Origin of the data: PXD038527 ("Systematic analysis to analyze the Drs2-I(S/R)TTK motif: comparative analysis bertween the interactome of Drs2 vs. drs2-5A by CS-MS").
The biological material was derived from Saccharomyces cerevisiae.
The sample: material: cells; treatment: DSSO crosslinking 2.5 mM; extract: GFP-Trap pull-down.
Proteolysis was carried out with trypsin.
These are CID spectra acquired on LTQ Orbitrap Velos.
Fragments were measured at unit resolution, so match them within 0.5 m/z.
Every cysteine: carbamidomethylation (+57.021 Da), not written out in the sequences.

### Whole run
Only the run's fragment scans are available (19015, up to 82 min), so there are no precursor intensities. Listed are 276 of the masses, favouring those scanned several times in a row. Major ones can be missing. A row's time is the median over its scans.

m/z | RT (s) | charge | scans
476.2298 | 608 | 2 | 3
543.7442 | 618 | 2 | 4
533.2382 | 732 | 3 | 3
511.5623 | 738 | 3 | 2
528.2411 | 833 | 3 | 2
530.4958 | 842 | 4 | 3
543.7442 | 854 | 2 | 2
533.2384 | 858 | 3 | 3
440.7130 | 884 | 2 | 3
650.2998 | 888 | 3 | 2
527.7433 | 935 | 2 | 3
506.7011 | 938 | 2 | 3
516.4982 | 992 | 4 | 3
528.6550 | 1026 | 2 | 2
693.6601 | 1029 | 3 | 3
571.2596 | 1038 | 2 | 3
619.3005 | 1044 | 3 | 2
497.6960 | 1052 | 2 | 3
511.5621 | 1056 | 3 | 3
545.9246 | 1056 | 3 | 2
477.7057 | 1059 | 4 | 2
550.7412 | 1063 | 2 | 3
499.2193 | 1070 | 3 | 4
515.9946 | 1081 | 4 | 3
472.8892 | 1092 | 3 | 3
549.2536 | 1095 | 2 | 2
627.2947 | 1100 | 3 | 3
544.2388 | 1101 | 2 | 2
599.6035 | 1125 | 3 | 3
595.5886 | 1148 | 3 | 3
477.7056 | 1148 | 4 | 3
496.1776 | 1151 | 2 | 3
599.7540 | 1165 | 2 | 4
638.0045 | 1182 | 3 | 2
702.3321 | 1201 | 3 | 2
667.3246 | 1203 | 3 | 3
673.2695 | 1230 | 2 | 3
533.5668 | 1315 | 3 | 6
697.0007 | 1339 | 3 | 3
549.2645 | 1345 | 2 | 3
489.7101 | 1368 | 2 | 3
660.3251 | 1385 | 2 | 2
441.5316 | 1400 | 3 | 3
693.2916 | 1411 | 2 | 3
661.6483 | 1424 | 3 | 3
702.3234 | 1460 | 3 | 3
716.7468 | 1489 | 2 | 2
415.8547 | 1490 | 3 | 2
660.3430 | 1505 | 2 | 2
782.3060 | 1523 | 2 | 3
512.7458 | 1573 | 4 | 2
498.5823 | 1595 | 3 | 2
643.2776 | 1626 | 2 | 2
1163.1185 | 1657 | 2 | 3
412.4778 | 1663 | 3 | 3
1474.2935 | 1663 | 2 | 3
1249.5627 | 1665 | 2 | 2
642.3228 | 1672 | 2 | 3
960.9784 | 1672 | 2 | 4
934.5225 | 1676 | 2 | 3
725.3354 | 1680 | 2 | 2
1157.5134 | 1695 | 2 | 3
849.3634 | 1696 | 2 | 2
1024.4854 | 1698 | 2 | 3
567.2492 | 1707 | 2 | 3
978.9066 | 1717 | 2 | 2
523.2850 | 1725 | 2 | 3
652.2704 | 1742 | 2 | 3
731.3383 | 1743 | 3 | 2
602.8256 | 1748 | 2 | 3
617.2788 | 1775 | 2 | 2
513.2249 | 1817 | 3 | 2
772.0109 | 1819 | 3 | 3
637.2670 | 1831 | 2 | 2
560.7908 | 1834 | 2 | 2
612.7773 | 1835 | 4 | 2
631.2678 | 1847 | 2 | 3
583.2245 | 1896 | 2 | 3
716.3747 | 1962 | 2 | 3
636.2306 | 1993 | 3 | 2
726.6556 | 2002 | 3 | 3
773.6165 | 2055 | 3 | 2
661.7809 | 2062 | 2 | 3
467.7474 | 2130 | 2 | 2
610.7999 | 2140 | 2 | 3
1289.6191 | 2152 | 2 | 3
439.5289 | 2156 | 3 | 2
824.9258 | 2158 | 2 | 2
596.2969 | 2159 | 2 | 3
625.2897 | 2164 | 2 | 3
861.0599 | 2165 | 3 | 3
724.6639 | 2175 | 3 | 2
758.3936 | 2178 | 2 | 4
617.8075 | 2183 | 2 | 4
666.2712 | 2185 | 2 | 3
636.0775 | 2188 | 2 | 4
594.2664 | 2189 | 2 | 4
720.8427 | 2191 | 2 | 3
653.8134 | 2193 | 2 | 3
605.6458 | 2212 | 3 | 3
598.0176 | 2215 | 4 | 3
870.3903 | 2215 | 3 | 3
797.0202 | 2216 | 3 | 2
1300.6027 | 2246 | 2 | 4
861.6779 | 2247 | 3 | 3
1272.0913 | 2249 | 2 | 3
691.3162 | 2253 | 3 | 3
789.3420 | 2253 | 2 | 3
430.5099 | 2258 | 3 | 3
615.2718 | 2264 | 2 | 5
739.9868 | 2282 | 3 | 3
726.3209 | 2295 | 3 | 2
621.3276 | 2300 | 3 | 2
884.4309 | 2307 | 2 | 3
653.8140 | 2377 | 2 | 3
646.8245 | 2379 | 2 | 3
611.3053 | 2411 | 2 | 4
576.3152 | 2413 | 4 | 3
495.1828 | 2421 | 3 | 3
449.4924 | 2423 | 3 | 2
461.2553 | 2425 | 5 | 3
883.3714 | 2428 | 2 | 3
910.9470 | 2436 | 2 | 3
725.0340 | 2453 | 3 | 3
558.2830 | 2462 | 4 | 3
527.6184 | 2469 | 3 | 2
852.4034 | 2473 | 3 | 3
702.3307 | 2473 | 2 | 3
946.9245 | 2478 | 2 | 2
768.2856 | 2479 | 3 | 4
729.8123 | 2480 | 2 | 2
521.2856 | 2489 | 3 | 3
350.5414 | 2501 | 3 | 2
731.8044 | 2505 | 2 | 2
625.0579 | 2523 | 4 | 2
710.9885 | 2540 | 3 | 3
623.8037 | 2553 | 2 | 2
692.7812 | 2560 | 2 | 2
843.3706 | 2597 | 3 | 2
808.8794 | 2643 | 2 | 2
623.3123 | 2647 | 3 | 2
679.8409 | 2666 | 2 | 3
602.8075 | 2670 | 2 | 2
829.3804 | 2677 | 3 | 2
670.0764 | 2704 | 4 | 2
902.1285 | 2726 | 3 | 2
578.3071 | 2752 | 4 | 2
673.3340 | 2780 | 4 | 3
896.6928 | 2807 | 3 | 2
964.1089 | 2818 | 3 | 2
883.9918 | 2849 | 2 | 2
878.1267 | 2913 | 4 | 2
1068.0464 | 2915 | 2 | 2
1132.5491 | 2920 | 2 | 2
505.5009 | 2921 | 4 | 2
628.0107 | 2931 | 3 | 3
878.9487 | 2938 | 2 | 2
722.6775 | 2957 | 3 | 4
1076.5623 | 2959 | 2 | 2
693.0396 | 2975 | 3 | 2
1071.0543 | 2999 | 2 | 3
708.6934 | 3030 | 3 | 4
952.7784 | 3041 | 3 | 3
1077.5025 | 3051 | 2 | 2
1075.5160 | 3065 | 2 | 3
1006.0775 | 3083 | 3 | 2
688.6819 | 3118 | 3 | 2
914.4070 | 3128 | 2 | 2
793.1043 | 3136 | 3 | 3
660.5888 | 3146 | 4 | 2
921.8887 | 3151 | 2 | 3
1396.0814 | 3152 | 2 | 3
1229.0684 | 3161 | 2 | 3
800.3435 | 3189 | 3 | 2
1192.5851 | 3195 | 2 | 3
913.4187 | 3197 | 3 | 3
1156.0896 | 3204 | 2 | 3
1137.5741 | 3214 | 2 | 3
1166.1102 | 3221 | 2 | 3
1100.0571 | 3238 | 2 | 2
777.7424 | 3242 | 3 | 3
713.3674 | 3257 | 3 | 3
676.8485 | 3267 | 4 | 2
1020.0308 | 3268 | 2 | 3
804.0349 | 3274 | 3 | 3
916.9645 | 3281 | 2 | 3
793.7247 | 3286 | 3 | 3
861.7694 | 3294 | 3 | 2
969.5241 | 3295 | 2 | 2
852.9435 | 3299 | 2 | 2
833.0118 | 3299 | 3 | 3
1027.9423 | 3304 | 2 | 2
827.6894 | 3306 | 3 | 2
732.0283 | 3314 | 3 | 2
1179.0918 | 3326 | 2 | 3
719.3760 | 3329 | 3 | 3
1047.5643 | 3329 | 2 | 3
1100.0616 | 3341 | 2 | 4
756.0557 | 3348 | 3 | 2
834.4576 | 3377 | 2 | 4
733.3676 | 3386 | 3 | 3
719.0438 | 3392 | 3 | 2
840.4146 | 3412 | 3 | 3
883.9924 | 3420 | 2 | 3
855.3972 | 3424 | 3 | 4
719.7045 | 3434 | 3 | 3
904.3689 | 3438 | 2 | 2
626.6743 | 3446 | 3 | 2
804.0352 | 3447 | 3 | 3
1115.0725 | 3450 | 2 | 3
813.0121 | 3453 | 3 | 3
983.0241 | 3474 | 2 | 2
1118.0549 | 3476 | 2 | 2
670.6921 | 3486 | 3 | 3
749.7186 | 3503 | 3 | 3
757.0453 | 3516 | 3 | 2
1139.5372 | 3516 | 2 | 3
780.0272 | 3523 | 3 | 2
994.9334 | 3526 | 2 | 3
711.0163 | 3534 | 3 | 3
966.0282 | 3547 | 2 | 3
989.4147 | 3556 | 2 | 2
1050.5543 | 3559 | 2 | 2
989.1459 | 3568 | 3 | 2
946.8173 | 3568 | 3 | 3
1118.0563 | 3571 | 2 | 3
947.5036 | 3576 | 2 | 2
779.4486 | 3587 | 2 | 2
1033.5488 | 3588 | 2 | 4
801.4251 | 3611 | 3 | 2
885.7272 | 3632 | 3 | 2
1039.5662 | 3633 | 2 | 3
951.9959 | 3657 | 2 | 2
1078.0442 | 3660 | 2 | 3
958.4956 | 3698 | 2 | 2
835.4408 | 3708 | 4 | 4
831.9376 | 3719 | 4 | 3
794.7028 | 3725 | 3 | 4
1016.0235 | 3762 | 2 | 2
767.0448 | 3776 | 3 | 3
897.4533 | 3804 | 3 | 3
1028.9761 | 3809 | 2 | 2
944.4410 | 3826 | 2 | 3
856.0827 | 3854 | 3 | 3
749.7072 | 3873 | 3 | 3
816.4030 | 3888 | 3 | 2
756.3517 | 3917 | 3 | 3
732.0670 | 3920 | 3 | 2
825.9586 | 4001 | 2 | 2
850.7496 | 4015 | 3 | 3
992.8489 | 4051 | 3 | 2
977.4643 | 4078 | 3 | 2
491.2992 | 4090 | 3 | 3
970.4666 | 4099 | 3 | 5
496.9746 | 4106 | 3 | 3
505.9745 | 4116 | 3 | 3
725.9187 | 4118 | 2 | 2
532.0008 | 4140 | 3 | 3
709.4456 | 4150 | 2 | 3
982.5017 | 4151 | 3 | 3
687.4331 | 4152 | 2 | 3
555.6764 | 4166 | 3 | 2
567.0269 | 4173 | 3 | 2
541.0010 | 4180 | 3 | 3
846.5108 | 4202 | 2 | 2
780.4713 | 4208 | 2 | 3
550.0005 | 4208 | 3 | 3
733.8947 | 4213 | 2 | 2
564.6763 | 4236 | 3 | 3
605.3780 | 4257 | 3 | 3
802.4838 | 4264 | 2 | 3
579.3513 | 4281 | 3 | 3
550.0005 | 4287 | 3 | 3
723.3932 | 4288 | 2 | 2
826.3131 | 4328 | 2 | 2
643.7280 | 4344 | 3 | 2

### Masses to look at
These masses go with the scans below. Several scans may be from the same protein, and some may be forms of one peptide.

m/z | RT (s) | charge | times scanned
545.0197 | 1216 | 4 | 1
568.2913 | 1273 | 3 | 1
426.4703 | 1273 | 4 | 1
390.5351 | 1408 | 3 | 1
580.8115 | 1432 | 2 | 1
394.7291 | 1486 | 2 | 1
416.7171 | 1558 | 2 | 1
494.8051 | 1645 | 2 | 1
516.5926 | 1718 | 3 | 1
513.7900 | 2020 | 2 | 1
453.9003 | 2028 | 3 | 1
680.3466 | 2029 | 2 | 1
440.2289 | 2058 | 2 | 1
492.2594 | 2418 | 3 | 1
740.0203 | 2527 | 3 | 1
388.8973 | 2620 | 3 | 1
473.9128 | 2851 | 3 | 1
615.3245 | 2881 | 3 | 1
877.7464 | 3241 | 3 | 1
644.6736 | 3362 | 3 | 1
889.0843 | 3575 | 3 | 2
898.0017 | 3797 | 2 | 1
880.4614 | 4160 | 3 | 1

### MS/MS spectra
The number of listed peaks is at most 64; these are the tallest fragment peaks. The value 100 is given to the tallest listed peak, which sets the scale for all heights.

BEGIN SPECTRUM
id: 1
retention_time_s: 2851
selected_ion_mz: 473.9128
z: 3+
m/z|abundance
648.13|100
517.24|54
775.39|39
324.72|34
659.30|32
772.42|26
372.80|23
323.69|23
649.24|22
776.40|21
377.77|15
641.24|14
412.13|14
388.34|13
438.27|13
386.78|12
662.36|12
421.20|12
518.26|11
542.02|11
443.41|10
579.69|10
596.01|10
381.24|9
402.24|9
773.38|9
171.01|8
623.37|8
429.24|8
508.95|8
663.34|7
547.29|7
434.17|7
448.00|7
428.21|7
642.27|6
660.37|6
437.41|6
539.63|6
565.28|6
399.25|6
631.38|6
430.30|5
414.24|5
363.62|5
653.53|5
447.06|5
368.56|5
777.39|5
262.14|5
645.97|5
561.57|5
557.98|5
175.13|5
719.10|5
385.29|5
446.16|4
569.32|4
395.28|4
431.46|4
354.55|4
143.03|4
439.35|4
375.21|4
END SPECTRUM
Peak labels: 175.13 [y1], 402.24 [y3], 517.24 [y4], 648.13 [y5], 324.72 [y5^2], 381.24 [y6^2], 596.01 [y10^2], 659.30 [b6], 772.42 [b7], 386.78 [b7^2], 623.37 [b11^2], 377.77 [b7-H2O^2], 443.41 [b8-H2O^2], 518.26 [y4 13C], 649.24 [y5 13C], 660.37 [b6 13C], 773.38 [b7 13C]
Call: NDKLSTIMDNIR (confidence 0.99)
Source protein: 5'-AMP-activated protein kinase subunit gamma (SNF4, P12904)

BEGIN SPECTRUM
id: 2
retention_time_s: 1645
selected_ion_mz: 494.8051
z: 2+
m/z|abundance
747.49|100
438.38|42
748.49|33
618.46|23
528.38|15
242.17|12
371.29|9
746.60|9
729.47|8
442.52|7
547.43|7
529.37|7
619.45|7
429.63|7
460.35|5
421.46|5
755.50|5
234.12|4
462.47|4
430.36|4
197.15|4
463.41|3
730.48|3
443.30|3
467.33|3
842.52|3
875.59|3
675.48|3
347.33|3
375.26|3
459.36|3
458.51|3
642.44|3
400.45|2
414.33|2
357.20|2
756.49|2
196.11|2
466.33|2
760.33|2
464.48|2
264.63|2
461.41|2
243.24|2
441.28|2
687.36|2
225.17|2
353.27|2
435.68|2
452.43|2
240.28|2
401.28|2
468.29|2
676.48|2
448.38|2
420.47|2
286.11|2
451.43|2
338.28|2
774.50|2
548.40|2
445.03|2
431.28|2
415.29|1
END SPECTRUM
Peak labels: 234.12 [y2], 347.33 [y3], 460.35 [y4], 547.43 [y5], 618.46 [y6], 747.49 [y7], 875.59 [y8], 438.38 [y8^2], 242.17 [b2], 371.29 [b3], 642.44 [b6], 755.50 [b7], 842.52 [b8], 729.47 [y7-H2O], 414.33 [a4], 461.41 [y4 13C], 548.40 [y5 13C], 619.45 [y6 13C], 748.49 [y7 13C], 756.49 [b7 13C]
Call: LKEASLISK (confidence 0.99)
Source protein: Ubiquitin carboxyl-terminal hydrolase 15 (UBP15, P50101)

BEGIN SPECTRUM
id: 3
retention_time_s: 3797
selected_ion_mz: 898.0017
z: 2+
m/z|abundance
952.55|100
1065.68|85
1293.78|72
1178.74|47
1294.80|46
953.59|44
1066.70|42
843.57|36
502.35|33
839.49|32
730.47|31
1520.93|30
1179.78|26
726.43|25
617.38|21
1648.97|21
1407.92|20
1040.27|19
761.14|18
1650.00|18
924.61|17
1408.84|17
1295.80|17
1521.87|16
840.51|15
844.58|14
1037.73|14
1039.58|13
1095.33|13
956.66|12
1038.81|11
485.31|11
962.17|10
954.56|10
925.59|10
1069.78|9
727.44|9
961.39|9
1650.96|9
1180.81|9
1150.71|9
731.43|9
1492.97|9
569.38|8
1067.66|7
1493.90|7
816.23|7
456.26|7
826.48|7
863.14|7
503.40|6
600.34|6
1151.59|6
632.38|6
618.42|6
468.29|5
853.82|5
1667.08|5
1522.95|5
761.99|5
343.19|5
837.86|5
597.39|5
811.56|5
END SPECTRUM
Peak labels: 502.35 [y4], 617.38 [y5], 730.47 [y6], 843.57 [y7], 956.66 [y8], 1069.78 [y9], 468.29 [b4], 597.39 [b5], 726.43 [b6], 839.49 [b7], 952.55 [b8], 1065.68 [b9], 1178.74 [b10], 1293.78 [b11], 1407.92 [b12], 1520.93 [b13], 761.14 [b13^2], 1648.97 [b14], 485.31 [y4-NH3], 600.34 [y5-NH3], 826.48 [y7-NH3], 1667.08 [y14-NH3], 569.38 [a5], 811.56 [a7], 924.61 [a8], 1150.71 [a10], 503.40 [y4 13C], 618.42 [y5 13C], 727.44 [b6 13C], 731.43 [y6 13C], 840.51 [b7 13C], 844.58 [y7 13C], 953.59 [b8 13C], 1066.70 [b9 13C], 1179.78 [b10 13C], 1294.80 [b11 13C], 1408.84 [b12 13C], 1521.87 [b13 13C], 1650.00 [b14 13C]
Call: (-17.03)-QLSREELIILDNLQK (confidence 0.99)
Source protein: t-SNARE affecting a late Golgi compartment protein 2 (TLG2, Q08144)

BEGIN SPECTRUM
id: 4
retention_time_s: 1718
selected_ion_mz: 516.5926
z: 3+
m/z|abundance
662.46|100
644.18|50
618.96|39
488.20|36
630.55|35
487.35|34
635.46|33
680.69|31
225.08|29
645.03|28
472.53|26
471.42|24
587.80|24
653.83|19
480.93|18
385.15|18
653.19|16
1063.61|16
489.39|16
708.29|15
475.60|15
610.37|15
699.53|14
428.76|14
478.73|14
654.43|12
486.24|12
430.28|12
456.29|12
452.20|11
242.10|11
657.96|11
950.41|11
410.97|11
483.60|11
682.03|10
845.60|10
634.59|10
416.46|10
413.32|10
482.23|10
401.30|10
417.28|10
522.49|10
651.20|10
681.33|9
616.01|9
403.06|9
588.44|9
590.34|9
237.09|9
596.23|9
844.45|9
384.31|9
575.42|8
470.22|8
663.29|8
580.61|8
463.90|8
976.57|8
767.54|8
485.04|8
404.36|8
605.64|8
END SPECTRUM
Peak labels: 487.35 [y4], 575.42 [y9^2], 618.96 [y10^2], 662.46 [y11^2], 225.08 [b2], 587.80 [b10^2], 644.18 [b11^2], 708.29 [b12^2], 635.46 [b11-H2O^2], 699.53 [b12-H2O^2]
Call: SHSSYDRPMIIKN (confidence 0.99)
Source protein: Ubiquitin carboxyl-terminal hydrolase 15 (UBP15, P50101)

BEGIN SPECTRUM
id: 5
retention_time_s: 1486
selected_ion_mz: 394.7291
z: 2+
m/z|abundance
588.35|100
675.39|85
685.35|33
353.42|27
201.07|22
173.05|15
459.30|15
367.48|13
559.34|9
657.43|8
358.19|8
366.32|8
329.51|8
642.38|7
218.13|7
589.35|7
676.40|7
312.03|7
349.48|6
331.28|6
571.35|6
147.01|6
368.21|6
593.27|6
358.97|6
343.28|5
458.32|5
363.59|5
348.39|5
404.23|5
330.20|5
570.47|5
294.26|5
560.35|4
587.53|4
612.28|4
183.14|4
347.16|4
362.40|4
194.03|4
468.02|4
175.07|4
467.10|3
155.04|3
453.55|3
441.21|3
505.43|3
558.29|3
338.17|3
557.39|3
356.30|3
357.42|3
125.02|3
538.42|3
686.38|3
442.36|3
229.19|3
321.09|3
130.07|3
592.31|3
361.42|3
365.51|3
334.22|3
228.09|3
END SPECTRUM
Peak labels: 218.13 [y2], 331.28 [y3], 459.30 [y4], 588.35 [y5], 675.39 [y6], 201.07 [b2], 330.20 [b3], 458.32 [b4], 642.38 [b6], 130.07 [y1-NH3], 657.43 [y6-H2O], 183.14 [b2-H2O], 173.05 [a2], 589.35 [y5 13C], 676.40 [y6 13C]
Call: LSEQLAK (confidence 0.99)
Source protein: t-SNARE affecting a late Golgi compartment protein 2 (TLG2, Q08144)

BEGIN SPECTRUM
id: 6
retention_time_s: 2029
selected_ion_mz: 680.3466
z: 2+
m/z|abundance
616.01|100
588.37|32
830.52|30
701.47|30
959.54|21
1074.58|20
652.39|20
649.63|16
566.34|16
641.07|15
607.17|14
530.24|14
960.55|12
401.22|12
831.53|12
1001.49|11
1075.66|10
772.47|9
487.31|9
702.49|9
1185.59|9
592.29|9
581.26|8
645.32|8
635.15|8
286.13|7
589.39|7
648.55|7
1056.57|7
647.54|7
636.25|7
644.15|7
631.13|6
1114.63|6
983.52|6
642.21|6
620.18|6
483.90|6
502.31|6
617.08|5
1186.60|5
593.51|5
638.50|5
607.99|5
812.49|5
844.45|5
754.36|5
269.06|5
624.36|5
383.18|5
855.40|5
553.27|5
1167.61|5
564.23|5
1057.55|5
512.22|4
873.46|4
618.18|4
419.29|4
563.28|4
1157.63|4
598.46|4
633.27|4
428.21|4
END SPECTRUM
Peak labels: 487.31 [y4], 588.37 [y5], 701.47 [y6], 830.52 [y7], 959.54 [y8], 1074.58 [y9], 616.01 [y10^2], 286.13 [b2], 401.22 [b3], 530.24 [b4], 772.47 [b6], 873.46 [b7], 1001.49 [b8], 1114.63 [b9], 1185.59 [b10], 812.49 [y7-H2O], 1056.57 [y9-H2O], 269.06 [b2-NH3], 383.18 [b3-H2O], 512.22 [b4-H2O], 754.36 [b6-H2O], 855.40 [b7-H2O], 983.52 [b8-H2O], 1167.61 [b10-H2O], 502.31 [a4], 1157.63 [a10], 589.39 [y5 13C], 702.49 [y6 13C], 831.53 [y7 13C], 960.55 [y8 13C], 1075.66 [y9 13C], 1186.60 [b10 13C]
Call: ERDEEITQLAR (confidence 0.99)
Source protein: t-SNARE affecting a late Golgi compartment protein 2 (TLG2, Q08144)

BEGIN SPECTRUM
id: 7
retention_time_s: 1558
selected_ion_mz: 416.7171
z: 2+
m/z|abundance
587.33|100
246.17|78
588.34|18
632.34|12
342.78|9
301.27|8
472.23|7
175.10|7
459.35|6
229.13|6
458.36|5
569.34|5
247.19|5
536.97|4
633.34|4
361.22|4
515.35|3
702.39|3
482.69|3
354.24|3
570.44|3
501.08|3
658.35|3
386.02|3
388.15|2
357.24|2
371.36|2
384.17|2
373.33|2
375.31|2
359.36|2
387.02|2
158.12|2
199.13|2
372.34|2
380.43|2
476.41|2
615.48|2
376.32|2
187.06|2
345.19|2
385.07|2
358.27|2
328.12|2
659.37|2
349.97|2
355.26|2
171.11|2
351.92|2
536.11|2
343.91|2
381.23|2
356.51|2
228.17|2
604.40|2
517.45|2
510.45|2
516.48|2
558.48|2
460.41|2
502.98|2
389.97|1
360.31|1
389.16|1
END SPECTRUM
Peak labels: 175.10 [y1], 246.17 [y2], 375.31 [y3], 371.36 [b3], 458.36 [b4], 587.33 [b5], 658.35 [b6], 158.12 [y1-NH3], 229.13 [y2-NH3], 357.24 [y3-H2O], 354.24 [b3-NH3], 569.34 [b5-H2O], 588.34 [b5 13C]
Call: DRVSEAR (confidence 0.90)
Source protein: BNI1-related protein 1 (BNR1, P40450)

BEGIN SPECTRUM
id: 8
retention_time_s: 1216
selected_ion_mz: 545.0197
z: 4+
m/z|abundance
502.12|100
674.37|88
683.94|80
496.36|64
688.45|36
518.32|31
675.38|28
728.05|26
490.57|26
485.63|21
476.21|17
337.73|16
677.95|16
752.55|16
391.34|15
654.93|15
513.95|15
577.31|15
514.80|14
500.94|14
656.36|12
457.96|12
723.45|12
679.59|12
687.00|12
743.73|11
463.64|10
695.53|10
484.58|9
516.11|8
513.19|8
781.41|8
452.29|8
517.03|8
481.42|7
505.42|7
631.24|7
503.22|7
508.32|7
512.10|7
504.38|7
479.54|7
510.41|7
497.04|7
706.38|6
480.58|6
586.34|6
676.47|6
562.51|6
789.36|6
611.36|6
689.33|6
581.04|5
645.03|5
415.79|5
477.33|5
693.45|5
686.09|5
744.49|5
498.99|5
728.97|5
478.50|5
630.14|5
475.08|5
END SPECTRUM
Peak labels: 476.21 [y4], 577.31 [y5], 674.37 [y6], 337.73 [y6^2], 789.36 [y7], 500.94 [y9^2], 679.59 [y12^2], 728.05 [y13^2], 654.93 [y17^3], 683.94 [y18^3], 586.34 [b5], 723.45 [b6], 752.55 [b13^2], 502.12 [b13^3], 656.36 [y6-H2O], 477.33 [y4 13C], 675.38 [y6 13C]
Call: KSIQEHPDKNPNDPTATER (confidence 0.99)
Source protein: DnaJ-like protein 1 (DJP1, P40564)

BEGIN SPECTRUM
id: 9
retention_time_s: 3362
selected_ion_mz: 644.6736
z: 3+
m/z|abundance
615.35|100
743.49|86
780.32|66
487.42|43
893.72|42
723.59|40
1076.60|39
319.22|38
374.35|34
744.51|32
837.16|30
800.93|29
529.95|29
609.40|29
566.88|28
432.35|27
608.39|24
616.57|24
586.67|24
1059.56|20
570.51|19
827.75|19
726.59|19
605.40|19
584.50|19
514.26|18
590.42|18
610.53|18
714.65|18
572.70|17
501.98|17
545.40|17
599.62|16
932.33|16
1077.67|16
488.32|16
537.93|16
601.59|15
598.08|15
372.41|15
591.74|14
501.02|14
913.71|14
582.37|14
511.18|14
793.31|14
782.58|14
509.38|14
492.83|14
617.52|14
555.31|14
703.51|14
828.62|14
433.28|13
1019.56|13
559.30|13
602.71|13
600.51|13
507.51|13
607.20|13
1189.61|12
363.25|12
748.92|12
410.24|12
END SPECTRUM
Peak labels: 374.35 [y3], 487.42 [y4], 743.49 [y6], 372.41 [y6^2], 913.71 [y8], 501.02 [y9^2], 800.93 [y14^2], 590.42 [b5], 703.51 [b6], 1019.56 [b9], 1076.60 [b10], 1189.61 [b11], 723.59 [b13^2], 780.32 [b14^2], 837.16 [b15^2], 893.72 [b16^2], 529.95 [b10-H2O^2], 615.35 [y11^2 or y5], 488.32 [y4 13C], 744.51 [y6 13C], 1077.67 [b10 13C]
Call: LFAEELNDSGLQQINLK (confidence 0.99)
Source protein: Ubiquitin carboxyl-terminal hydrolase 15 (UBP15, P50101)

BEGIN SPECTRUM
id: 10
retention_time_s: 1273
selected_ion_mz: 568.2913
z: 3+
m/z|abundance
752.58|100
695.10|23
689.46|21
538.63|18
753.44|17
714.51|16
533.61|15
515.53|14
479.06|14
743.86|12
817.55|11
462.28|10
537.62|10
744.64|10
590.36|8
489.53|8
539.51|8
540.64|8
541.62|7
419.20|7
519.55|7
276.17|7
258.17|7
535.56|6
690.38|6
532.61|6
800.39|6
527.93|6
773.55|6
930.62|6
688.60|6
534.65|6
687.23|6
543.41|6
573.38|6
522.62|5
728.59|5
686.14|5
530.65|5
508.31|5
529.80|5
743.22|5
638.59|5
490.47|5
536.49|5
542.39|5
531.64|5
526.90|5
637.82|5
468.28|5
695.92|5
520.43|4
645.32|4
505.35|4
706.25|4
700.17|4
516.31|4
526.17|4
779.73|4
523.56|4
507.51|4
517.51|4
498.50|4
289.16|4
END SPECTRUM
Peak labels: 276.17 [y2], 462.28 [y4], 590.36 [y5], 689.46 [y6], 817.55 [y7], 930.62 [y8], 695.10 [y12^2], 752.58 [y13^2], 645.32 [b6], 773.55 [b7], 714.51 [b13^2], 690.38 [y6 13C]
Call: AKDNSEKLQVQGEEK (confidence 0.99)
Source protein: Delta(24(24(1)))-sterol reductase ERG4 (ERG4, P25340)

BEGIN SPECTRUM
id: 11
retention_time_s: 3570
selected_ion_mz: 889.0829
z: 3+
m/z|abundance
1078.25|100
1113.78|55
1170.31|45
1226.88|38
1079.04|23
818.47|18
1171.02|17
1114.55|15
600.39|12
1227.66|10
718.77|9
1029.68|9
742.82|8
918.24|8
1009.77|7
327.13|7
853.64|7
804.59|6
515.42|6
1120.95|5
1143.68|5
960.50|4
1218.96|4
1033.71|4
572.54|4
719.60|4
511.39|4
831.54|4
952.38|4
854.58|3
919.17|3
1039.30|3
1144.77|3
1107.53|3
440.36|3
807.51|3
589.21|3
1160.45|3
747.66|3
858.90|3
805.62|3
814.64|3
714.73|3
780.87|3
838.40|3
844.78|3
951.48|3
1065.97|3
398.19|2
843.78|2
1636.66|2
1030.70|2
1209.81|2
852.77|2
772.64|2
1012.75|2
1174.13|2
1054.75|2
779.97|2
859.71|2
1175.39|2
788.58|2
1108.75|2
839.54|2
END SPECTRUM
Peak labels: 600.39 [y5], 747.66 [y6], 804.59 [y7], 1029.68 [y9], 515.42 [y9^2], 1143.68 [y10], 779.97 [y14^2], 853.64 [y15^2], 918.24 [y16^2], 1039.30 [y18^2], 1170.31 [y20^2], 1218.96 [y21^2], 327.13 [b3], 589.21 [b5], 831.54 [b7], 960.50 [b8], 1107.53 [b9], 1636.66 [b14], 1033.71 [b18^2], 805.62 [y7 13C], 1030.70 [y9 13C], 1144.77 [y10 13C]
Call: DNPVYEIEFTNAENPQGFPQDLK (confidence 0.99)
Source protein: Trafficking protein particle complex subunit 20 (TRS20, P38334)

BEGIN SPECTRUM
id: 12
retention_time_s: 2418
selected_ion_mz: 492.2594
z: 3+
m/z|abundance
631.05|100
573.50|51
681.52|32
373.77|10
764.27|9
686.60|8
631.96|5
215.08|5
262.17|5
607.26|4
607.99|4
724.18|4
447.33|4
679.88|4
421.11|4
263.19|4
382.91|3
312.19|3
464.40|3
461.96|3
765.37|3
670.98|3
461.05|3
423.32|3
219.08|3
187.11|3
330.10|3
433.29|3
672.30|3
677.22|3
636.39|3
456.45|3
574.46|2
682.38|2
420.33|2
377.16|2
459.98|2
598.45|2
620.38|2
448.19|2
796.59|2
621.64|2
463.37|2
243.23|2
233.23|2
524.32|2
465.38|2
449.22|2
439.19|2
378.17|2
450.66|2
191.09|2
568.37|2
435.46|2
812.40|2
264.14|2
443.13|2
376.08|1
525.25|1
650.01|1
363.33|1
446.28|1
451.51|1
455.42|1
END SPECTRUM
Peak labels: 262.17 [y2], 377.16 [y3], 573.50 [y10^2], 631.05 [y11^2], 681.52 [y12^2], 215.08 [b2], 330.10 [b3], 312.19 [b3-H2O], 187.11 [a2]
Call: ITDPIRSPAFDSR (confidence 0.99)
Source protein: Trafficking protein particle complex subunit 20 (TRS20, P38334)

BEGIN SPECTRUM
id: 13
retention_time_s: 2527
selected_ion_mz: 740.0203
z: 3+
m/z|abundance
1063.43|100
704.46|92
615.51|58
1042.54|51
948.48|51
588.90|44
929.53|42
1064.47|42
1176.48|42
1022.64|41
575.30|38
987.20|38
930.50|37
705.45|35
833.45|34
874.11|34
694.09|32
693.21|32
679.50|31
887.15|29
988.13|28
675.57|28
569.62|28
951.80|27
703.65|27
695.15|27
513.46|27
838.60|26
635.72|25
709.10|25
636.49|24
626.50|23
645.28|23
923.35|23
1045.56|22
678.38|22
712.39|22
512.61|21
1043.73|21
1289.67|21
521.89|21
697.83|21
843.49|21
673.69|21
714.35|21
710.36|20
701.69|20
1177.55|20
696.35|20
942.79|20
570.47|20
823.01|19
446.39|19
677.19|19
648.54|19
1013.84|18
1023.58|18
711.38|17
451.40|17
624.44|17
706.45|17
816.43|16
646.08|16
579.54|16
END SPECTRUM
Peak labels: 446.39 [y4], 575.30 [y5], 704.46 [y6], 833.45 [y7], 948.48 [y8], 1063.43 [y9], 1176.48 [y10], 588.90 [y10^2], 1289.67 [y11], 645.28 [y11^2], 874.11 [y15^2], 816.43 [b8], 929.53 [b9], 1042.54 [b10], 521.89 [b10^2], 887.15 [b16^2], 951.80 [b17^2], 987.20 [b18^2], 1022.64 [b19^2], 705.45 [y6 13C], 1043.73 [b10 13C], 1064.47 [y9 13C], 1177.55 [y10 13C]
Call: NKASAENTLLLDDEEEEAAR (confidence 0.99)
Source protein: t-SNARE affecting a late Golgi compartment protein 2 (TLG2, Q08144)

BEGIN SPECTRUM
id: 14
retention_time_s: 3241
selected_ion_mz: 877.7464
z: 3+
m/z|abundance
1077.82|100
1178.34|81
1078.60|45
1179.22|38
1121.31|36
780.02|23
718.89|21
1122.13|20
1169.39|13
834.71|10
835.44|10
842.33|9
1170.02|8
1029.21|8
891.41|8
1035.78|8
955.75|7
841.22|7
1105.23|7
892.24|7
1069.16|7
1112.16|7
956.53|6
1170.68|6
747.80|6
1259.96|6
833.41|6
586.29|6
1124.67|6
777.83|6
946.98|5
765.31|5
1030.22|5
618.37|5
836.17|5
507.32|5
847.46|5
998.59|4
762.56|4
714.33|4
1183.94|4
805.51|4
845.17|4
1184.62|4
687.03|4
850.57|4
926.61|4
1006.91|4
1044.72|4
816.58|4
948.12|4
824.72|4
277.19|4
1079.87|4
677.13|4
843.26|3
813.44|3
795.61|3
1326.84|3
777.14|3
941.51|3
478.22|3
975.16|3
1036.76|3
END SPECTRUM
Peak labels: 507.32 [y4], 777.83 [y12^2], 891.41 [y14^2], 1029.21 [y16^2], 1077.82 [y17^2], 718.89 [y17^3], 1121.31 [y18^2], 1178.34 [y19^2], 277.19 [b2], 478.22 [b4], 850.57 [b7], 998.59 [b16^2], 618.37 [y5-H2O], 833.41 [b7-NH3], 834.71 [y13^2 or y20-NH3^3], 1169.39 [y19-H2O^2 or y19-NH3^2]
Call: IYNSPFQLNMLQEKECESLCK (confidence 0.99)
Source protein: Transmembrane 9 superfamily member 1 (EMP70, P32802)

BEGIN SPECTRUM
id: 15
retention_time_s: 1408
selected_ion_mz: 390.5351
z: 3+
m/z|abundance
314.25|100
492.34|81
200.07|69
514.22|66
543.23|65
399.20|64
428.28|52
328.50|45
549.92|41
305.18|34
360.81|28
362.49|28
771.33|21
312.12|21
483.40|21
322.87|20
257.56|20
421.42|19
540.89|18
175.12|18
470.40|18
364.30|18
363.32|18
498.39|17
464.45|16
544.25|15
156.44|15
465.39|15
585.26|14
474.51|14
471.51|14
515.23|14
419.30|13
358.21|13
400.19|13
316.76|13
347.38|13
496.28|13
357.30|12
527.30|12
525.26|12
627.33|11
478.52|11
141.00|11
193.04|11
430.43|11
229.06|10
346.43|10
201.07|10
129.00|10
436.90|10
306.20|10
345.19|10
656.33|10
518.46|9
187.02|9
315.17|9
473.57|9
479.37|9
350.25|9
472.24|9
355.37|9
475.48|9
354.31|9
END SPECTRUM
Peak labels: 175.12 [y1], 312.12 [y2], 399.20 [y3], 200.07 [y3^2], 514.22 [y4], 627.33 [y5], 314.25 [y5^2], 492.34 [y8^2], 549.92 [y9^2], 187.02 [b2], 543.23 [b5], 656.33 [b6], 771.33 [b7], 498.39 [b9^2], 525.26 [b5-H2O], 328.50 [y8^3 or b6^2], 428.28 [b4 or y7^2], 400.19 [y3 13C], 515.23 [y4 13C], 544.25 [b5 13C]
Call: ADKIDLDSHR (confidence 0.99)
Source protein: General amino acid permease AGP1 (AGP1, P25376)

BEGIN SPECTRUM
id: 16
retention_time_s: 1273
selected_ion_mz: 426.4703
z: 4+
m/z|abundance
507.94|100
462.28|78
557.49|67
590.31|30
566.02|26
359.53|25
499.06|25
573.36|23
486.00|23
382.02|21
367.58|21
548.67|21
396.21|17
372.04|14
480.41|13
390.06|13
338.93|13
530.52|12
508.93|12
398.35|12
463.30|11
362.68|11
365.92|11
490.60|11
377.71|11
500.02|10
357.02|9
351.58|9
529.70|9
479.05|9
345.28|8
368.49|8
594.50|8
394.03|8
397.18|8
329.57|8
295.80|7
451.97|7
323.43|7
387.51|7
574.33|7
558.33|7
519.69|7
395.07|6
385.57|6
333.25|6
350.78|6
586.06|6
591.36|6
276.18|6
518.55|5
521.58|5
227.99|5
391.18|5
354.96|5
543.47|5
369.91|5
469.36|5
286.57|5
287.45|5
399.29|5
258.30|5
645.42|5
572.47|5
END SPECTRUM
The same neutral mass as scan 10, at another charge and at about the same time. The peaks in common include that scan's b6, y2, y4 and y5.
Peak labels: 276.18 [y2], 462.28 [y4], 590.31 [y5], 529.70 [y9^2], 645.42 [b6], 507.94 [b9^2], 557.49 [b10^2], 463.30 [y4 13C], 591.36 [y5 13C]
Call: AKDNSEKLQVQGEEK (confidence 0.99)
Source protein: Delta(24(24(1)))-sterol reductase ERG4 (ERG4, P25340)

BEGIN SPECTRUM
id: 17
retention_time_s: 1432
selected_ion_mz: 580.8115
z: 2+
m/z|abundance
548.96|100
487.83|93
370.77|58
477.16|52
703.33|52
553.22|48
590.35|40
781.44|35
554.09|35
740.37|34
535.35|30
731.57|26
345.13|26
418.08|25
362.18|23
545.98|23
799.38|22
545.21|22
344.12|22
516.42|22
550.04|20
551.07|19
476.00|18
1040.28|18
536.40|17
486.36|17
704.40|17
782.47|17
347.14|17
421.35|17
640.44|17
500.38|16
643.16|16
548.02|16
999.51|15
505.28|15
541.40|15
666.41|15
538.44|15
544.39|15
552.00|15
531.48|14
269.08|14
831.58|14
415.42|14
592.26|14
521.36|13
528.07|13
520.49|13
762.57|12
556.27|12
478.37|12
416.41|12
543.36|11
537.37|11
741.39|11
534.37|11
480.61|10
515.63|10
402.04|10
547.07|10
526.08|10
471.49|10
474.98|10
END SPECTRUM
Peak labels: 362.18 [y3], 477.16 [y4], 590.35 [y5], 703.33 [y6], 831.58 [y7], 516.42 [y9^2], 799.38 [b7], 344.12 [y3-H2O], 345.13 [y3-NH3], 553.22 [b5-H2O], 666.41 [b6-H2O], 781.44 [b7-H2O], 704.40 [y6 13C], 782.47 [b7-H2O 13C]
Call: EAEKLIDQSK (confidence 0.99)
Source protein: T-complex protein 1 subunit beta (CCT2, P39076)

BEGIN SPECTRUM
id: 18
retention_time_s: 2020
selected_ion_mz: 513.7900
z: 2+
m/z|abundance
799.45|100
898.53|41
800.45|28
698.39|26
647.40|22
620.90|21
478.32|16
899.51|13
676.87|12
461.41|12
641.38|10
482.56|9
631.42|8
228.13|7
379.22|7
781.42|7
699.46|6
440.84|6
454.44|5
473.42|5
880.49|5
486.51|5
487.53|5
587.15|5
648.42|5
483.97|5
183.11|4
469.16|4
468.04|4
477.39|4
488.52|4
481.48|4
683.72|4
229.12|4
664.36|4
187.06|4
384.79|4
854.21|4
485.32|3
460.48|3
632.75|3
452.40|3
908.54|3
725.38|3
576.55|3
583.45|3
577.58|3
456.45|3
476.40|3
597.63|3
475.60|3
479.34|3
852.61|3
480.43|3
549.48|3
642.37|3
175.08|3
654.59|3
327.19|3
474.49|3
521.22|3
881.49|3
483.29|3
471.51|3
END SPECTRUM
Peak labels: 175.08 [y1], 379.22 [y3], 478.32 [y4], 641.38 [y5], 698.39 [y6], 799.45 [y7], 898.53 [y8], 228.13 [b2], 549.48 [b5], 648.42 [b6], 852.61 [b8], 781.42 [y7-H2O], 880.49 [y8-H2O], 631.42 [b6-NH3], 479.34 [y4 13C], 642.37 [y5 13C], 699.46 [y6 13C], 800.45 [y7 13C], 899.51 [y8 13C]
Call: KVTGYVGFR (confidence 0.99)
Source protein: Ubiquitin carboxyl-terminal hydrolase 15 (UBP15, P50101)

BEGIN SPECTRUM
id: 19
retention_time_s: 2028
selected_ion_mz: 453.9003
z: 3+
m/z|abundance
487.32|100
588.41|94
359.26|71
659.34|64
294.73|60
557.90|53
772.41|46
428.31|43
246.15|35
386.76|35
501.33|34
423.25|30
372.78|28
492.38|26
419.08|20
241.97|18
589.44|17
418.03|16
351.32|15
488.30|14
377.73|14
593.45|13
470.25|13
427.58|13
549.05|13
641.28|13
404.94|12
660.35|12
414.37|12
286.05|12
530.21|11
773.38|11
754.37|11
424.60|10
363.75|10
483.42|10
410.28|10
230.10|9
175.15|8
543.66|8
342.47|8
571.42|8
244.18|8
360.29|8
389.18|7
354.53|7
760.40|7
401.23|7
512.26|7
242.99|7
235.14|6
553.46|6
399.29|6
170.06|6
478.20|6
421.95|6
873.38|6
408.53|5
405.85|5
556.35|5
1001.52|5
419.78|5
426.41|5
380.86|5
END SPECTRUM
The same neutral mass as scan 6, in a different charge state and at about the same time. Recurring here: that scan's b3, b4, b6, b7, b8, y4 and y5.
Peak labels: 175.15 [y1], 246.15 [y2], 359.26 [y3], 487.32 [y4], 244.18 [y4^2], 588.41 [y5], 294.73 [y5^2], 351.32 [y6^2], 401.23 [b3], 530.21 [b4], 659.34 [b5], 772.41 [b6], 386.76 [b6^2], 873.38 [b7], 1001.52 [b8], 501.33 [b8^2], 557.90 [b9^2], 593.45 [b10^2], 470.25 [y4-NH3], 571.42 [y5-NH3], 512.26 [b4-H2O], 641.28 [b5-H2O], 754.37 [b6-H2O], 377.73 [b6-H2O^2], 428.31 [b7-H2O^2], 492.38 [b8-H2O^2], 360.29 [y3 13C], 488.30 [y4 13C], 589.44 [y5 13C], 660.35 [b5 13C], 773.38 [b6 13C]
Call: ERDEEITQLAR (confidence 0.99)
Source protein: t-SNARE affecting a late Golgi compartment protein 2 (TLG2, Q08144)

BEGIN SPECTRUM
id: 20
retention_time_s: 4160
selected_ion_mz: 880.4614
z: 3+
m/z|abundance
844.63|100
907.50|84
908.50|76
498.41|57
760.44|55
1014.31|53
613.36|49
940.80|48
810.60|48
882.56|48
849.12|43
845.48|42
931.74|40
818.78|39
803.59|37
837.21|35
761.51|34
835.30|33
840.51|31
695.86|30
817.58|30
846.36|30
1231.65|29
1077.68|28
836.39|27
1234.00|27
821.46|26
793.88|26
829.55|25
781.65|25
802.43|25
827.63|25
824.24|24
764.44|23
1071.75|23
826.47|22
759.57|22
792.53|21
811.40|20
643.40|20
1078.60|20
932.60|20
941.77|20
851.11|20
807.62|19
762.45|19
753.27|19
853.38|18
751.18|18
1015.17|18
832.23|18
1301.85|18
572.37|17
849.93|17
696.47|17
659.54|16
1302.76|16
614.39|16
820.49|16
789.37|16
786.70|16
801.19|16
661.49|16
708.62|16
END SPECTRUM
Peak labels: 498.41 [y4], 613.36 [y5], 760.44 [y6], 907.50 [y7], 1077.68 [y9], 695.86 [y12^2], 572.37 [b5], 810.60 [b16^2], 940.80 [b18^2], 1014.31 [b19^2], 1071.75 [b20^2], 1231.65 [b12-H2O], 614.39 [y5 13C], 761.51 [y6 13C], 1078.60 [y9 13C]
Call: LTPFIDTSSTSVANQGLFFDPIIR (confidence 0.90)
Source protein: E3 ubiquitin-protein ligase DMA1 (DMA1, P38823)

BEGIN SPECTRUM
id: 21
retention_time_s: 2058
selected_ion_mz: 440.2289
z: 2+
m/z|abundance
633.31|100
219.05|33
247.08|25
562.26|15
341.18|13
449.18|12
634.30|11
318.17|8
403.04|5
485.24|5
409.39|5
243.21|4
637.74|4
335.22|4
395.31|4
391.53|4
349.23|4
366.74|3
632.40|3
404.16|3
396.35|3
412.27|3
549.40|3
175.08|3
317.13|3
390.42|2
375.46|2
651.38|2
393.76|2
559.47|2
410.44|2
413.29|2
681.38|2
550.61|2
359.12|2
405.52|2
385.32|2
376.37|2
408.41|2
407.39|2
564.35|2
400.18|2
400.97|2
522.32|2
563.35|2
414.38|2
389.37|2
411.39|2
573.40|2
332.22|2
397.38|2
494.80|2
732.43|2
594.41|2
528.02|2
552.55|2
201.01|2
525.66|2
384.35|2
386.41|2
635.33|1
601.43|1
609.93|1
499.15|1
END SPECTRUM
Peak labels: 175.08 [y1], 335.22 [y2], 449.18 [y3], 562.26 [y4], 633.31 [y5], 247.08 [b2], 318.17 [b3], 219.05 [a2], 563.35 [y4 13C], 634.30 [y5 13C]
Call: FVALNCR (confidence 0.99)
Source protein: 5'-AMP-activated protein kinase subunit gamma (SNF4, P12904)

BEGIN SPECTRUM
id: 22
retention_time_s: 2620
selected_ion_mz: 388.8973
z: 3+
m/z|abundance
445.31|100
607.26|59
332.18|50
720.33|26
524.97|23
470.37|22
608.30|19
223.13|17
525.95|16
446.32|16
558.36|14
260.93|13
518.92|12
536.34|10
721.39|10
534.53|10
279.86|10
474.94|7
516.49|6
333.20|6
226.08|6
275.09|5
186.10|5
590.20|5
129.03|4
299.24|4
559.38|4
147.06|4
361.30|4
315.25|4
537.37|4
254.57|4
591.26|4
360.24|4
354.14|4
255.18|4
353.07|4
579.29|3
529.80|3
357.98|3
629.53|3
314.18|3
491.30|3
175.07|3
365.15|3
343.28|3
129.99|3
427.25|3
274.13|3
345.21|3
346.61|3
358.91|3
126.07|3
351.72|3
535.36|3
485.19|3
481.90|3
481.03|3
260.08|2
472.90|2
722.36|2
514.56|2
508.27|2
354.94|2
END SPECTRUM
Peak labels: 147.06 [y1], 275.09 [y2], 332.18 [y3], 445.31 [y4], 223.13 [y4^2], 558.36 [y5], 279.86 [y5^2], 470.37 [y8^2], 534.53 [y9^2], 226.08 [b2], 536.34 [b4], 607.26 [b5], 720.33 [b6], 427.25 [y4-H2O], 446.32 [y4 13C], 537.37 [b4 13C], 559.38 [y5 13C], 608.30 [b5 13C], 721.39 [b6 13C]
Call: PQYFAIIGKK (confidence 0.99)
Source protein: Trafficking protein particle complex subunit 20 (TRS20, P38334)

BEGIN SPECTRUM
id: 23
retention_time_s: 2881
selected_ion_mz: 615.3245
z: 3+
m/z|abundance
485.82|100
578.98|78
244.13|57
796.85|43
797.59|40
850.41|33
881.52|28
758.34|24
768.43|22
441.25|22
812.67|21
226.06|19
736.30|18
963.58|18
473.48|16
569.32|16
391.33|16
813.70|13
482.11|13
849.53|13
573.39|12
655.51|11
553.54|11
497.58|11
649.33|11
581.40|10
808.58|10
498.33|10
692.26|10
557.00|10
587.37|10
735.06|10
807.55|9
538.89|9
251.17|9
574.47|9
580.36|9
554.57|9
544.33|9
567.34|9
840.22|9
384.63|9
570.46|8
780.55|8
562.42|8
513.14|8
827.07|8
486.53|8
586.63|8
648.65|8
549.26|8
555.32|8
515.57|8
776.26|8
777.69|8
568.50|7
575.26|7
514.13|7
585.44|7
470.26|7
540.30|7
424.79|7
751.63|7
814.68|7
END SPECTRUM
Peak labels: 649.33 [y5], 736.30 [y6], 850.41 [y7], 963.58 [y8], 538.89 [y9^2], 808.58 [y14^2], 768.43 [b7], 881.52 [b8], 441.25 [b8^2], 555.32 [b10^2], 849.53 [b15^2], 655.51 [b12^2 or b6]
Call: DLKPSNLLINSNCDLK (confidence 0.65); alternatively DIKPSNLLLNSNCDLK (confidence 0.35)
I/L variants: identical fragment masses.
Source protein: Mitogen-activated protein kinase FUS3 (FUS3, P16892) (or a close relative)

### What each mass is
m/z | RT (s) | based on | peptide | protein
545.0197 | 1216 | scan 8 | KSIQEHPDKNPNDPTATER | DJP1
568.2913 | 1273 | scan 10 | AKDNSEKLQVQGEEK | ERG4
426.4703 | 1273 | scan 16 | AKDNSEKLQVQGEEK | ERG4
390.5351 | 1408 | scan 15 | ADKIDLDSHR | AGP1
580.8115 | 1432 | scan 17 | EAEKLIDQSK | CCT2
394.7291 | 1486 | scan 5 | LSEQLAK | TLG2
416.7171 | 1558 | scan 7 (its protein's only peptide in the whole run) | DRVSEAR | BNR1 (rests on one peptide)
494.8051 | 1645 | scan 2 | LKEASLISK | UBP15
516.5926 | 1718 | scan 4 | SHSSYDRPMIIKN | UBP15
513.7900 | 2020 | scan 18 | KVTGYVGFR | UBP15
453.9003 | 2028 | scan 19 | ERDEEITQLAR | TLG2
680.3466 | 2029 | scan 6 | ERDEEITQLAR | TLG2
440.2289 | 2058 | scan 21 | FVALNCR | SNF4
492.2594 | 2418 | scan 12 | ITDPIRSPAFDSR | TRS20
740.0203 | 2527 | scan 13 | NKASAENTLLLDDEEEEAAR | TLG2
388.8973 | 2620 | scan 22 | PQYFAIIGKK | TRS20
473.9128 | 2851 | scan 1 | NDKLSTIMDNIR | SNF4
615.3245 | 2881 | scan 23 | DLKPSNLLINSNCDLK (I or L uncertain) | FUS3 (or a close relative)
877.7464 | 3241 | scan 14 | IYNSPFQLNMLQEKECESLCK | EMP70
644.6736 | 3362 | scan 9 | LFAEELNDSGLQQINLK | UBP15
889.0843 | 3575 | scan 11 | DNPVYEIEFTNAENPQGFPQDLK | TRS20
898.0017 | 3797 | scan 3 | (-17.03)-QLSREELIILDNLQK | TLG2
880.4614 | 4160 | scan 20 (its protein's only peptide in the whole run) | LTPFIDTSSTSVANQGLFFDPIIR | DMA1 (rests on one peptide)

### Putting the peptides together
- Scans 1 and 21: 2 peptides of 5'-AMP-activated protein kinase subunit gamma (SNF4, P12904). These scans cover residues 173-179 and 277-288 of its 322 residues.
- Scans 2, 4, 9 and 18: 4 peptides of Ubiquitin carboxyl-terminal hydrolase 15 (UBP15, P50101). These scans cover residues 200-208, 606-622, 731-739 and 1218-1230 of its 1230 residues.
- Scans 3, 5, 6, 13 and 19: 4 peptides of t-SNARE affecting a late Golgi compartment protein 2 (TLG2, Q08144). These scans cover residues 89-95, 149-163, 197-216 and 249-259 of its 397 residues.
- Scans 11, 12 and 22: 3 peptides of Trafficking protein particle complex subunit 20 (TRS20, P38334). These scans cover residues 2-34 and 152-164 of its 175 residues.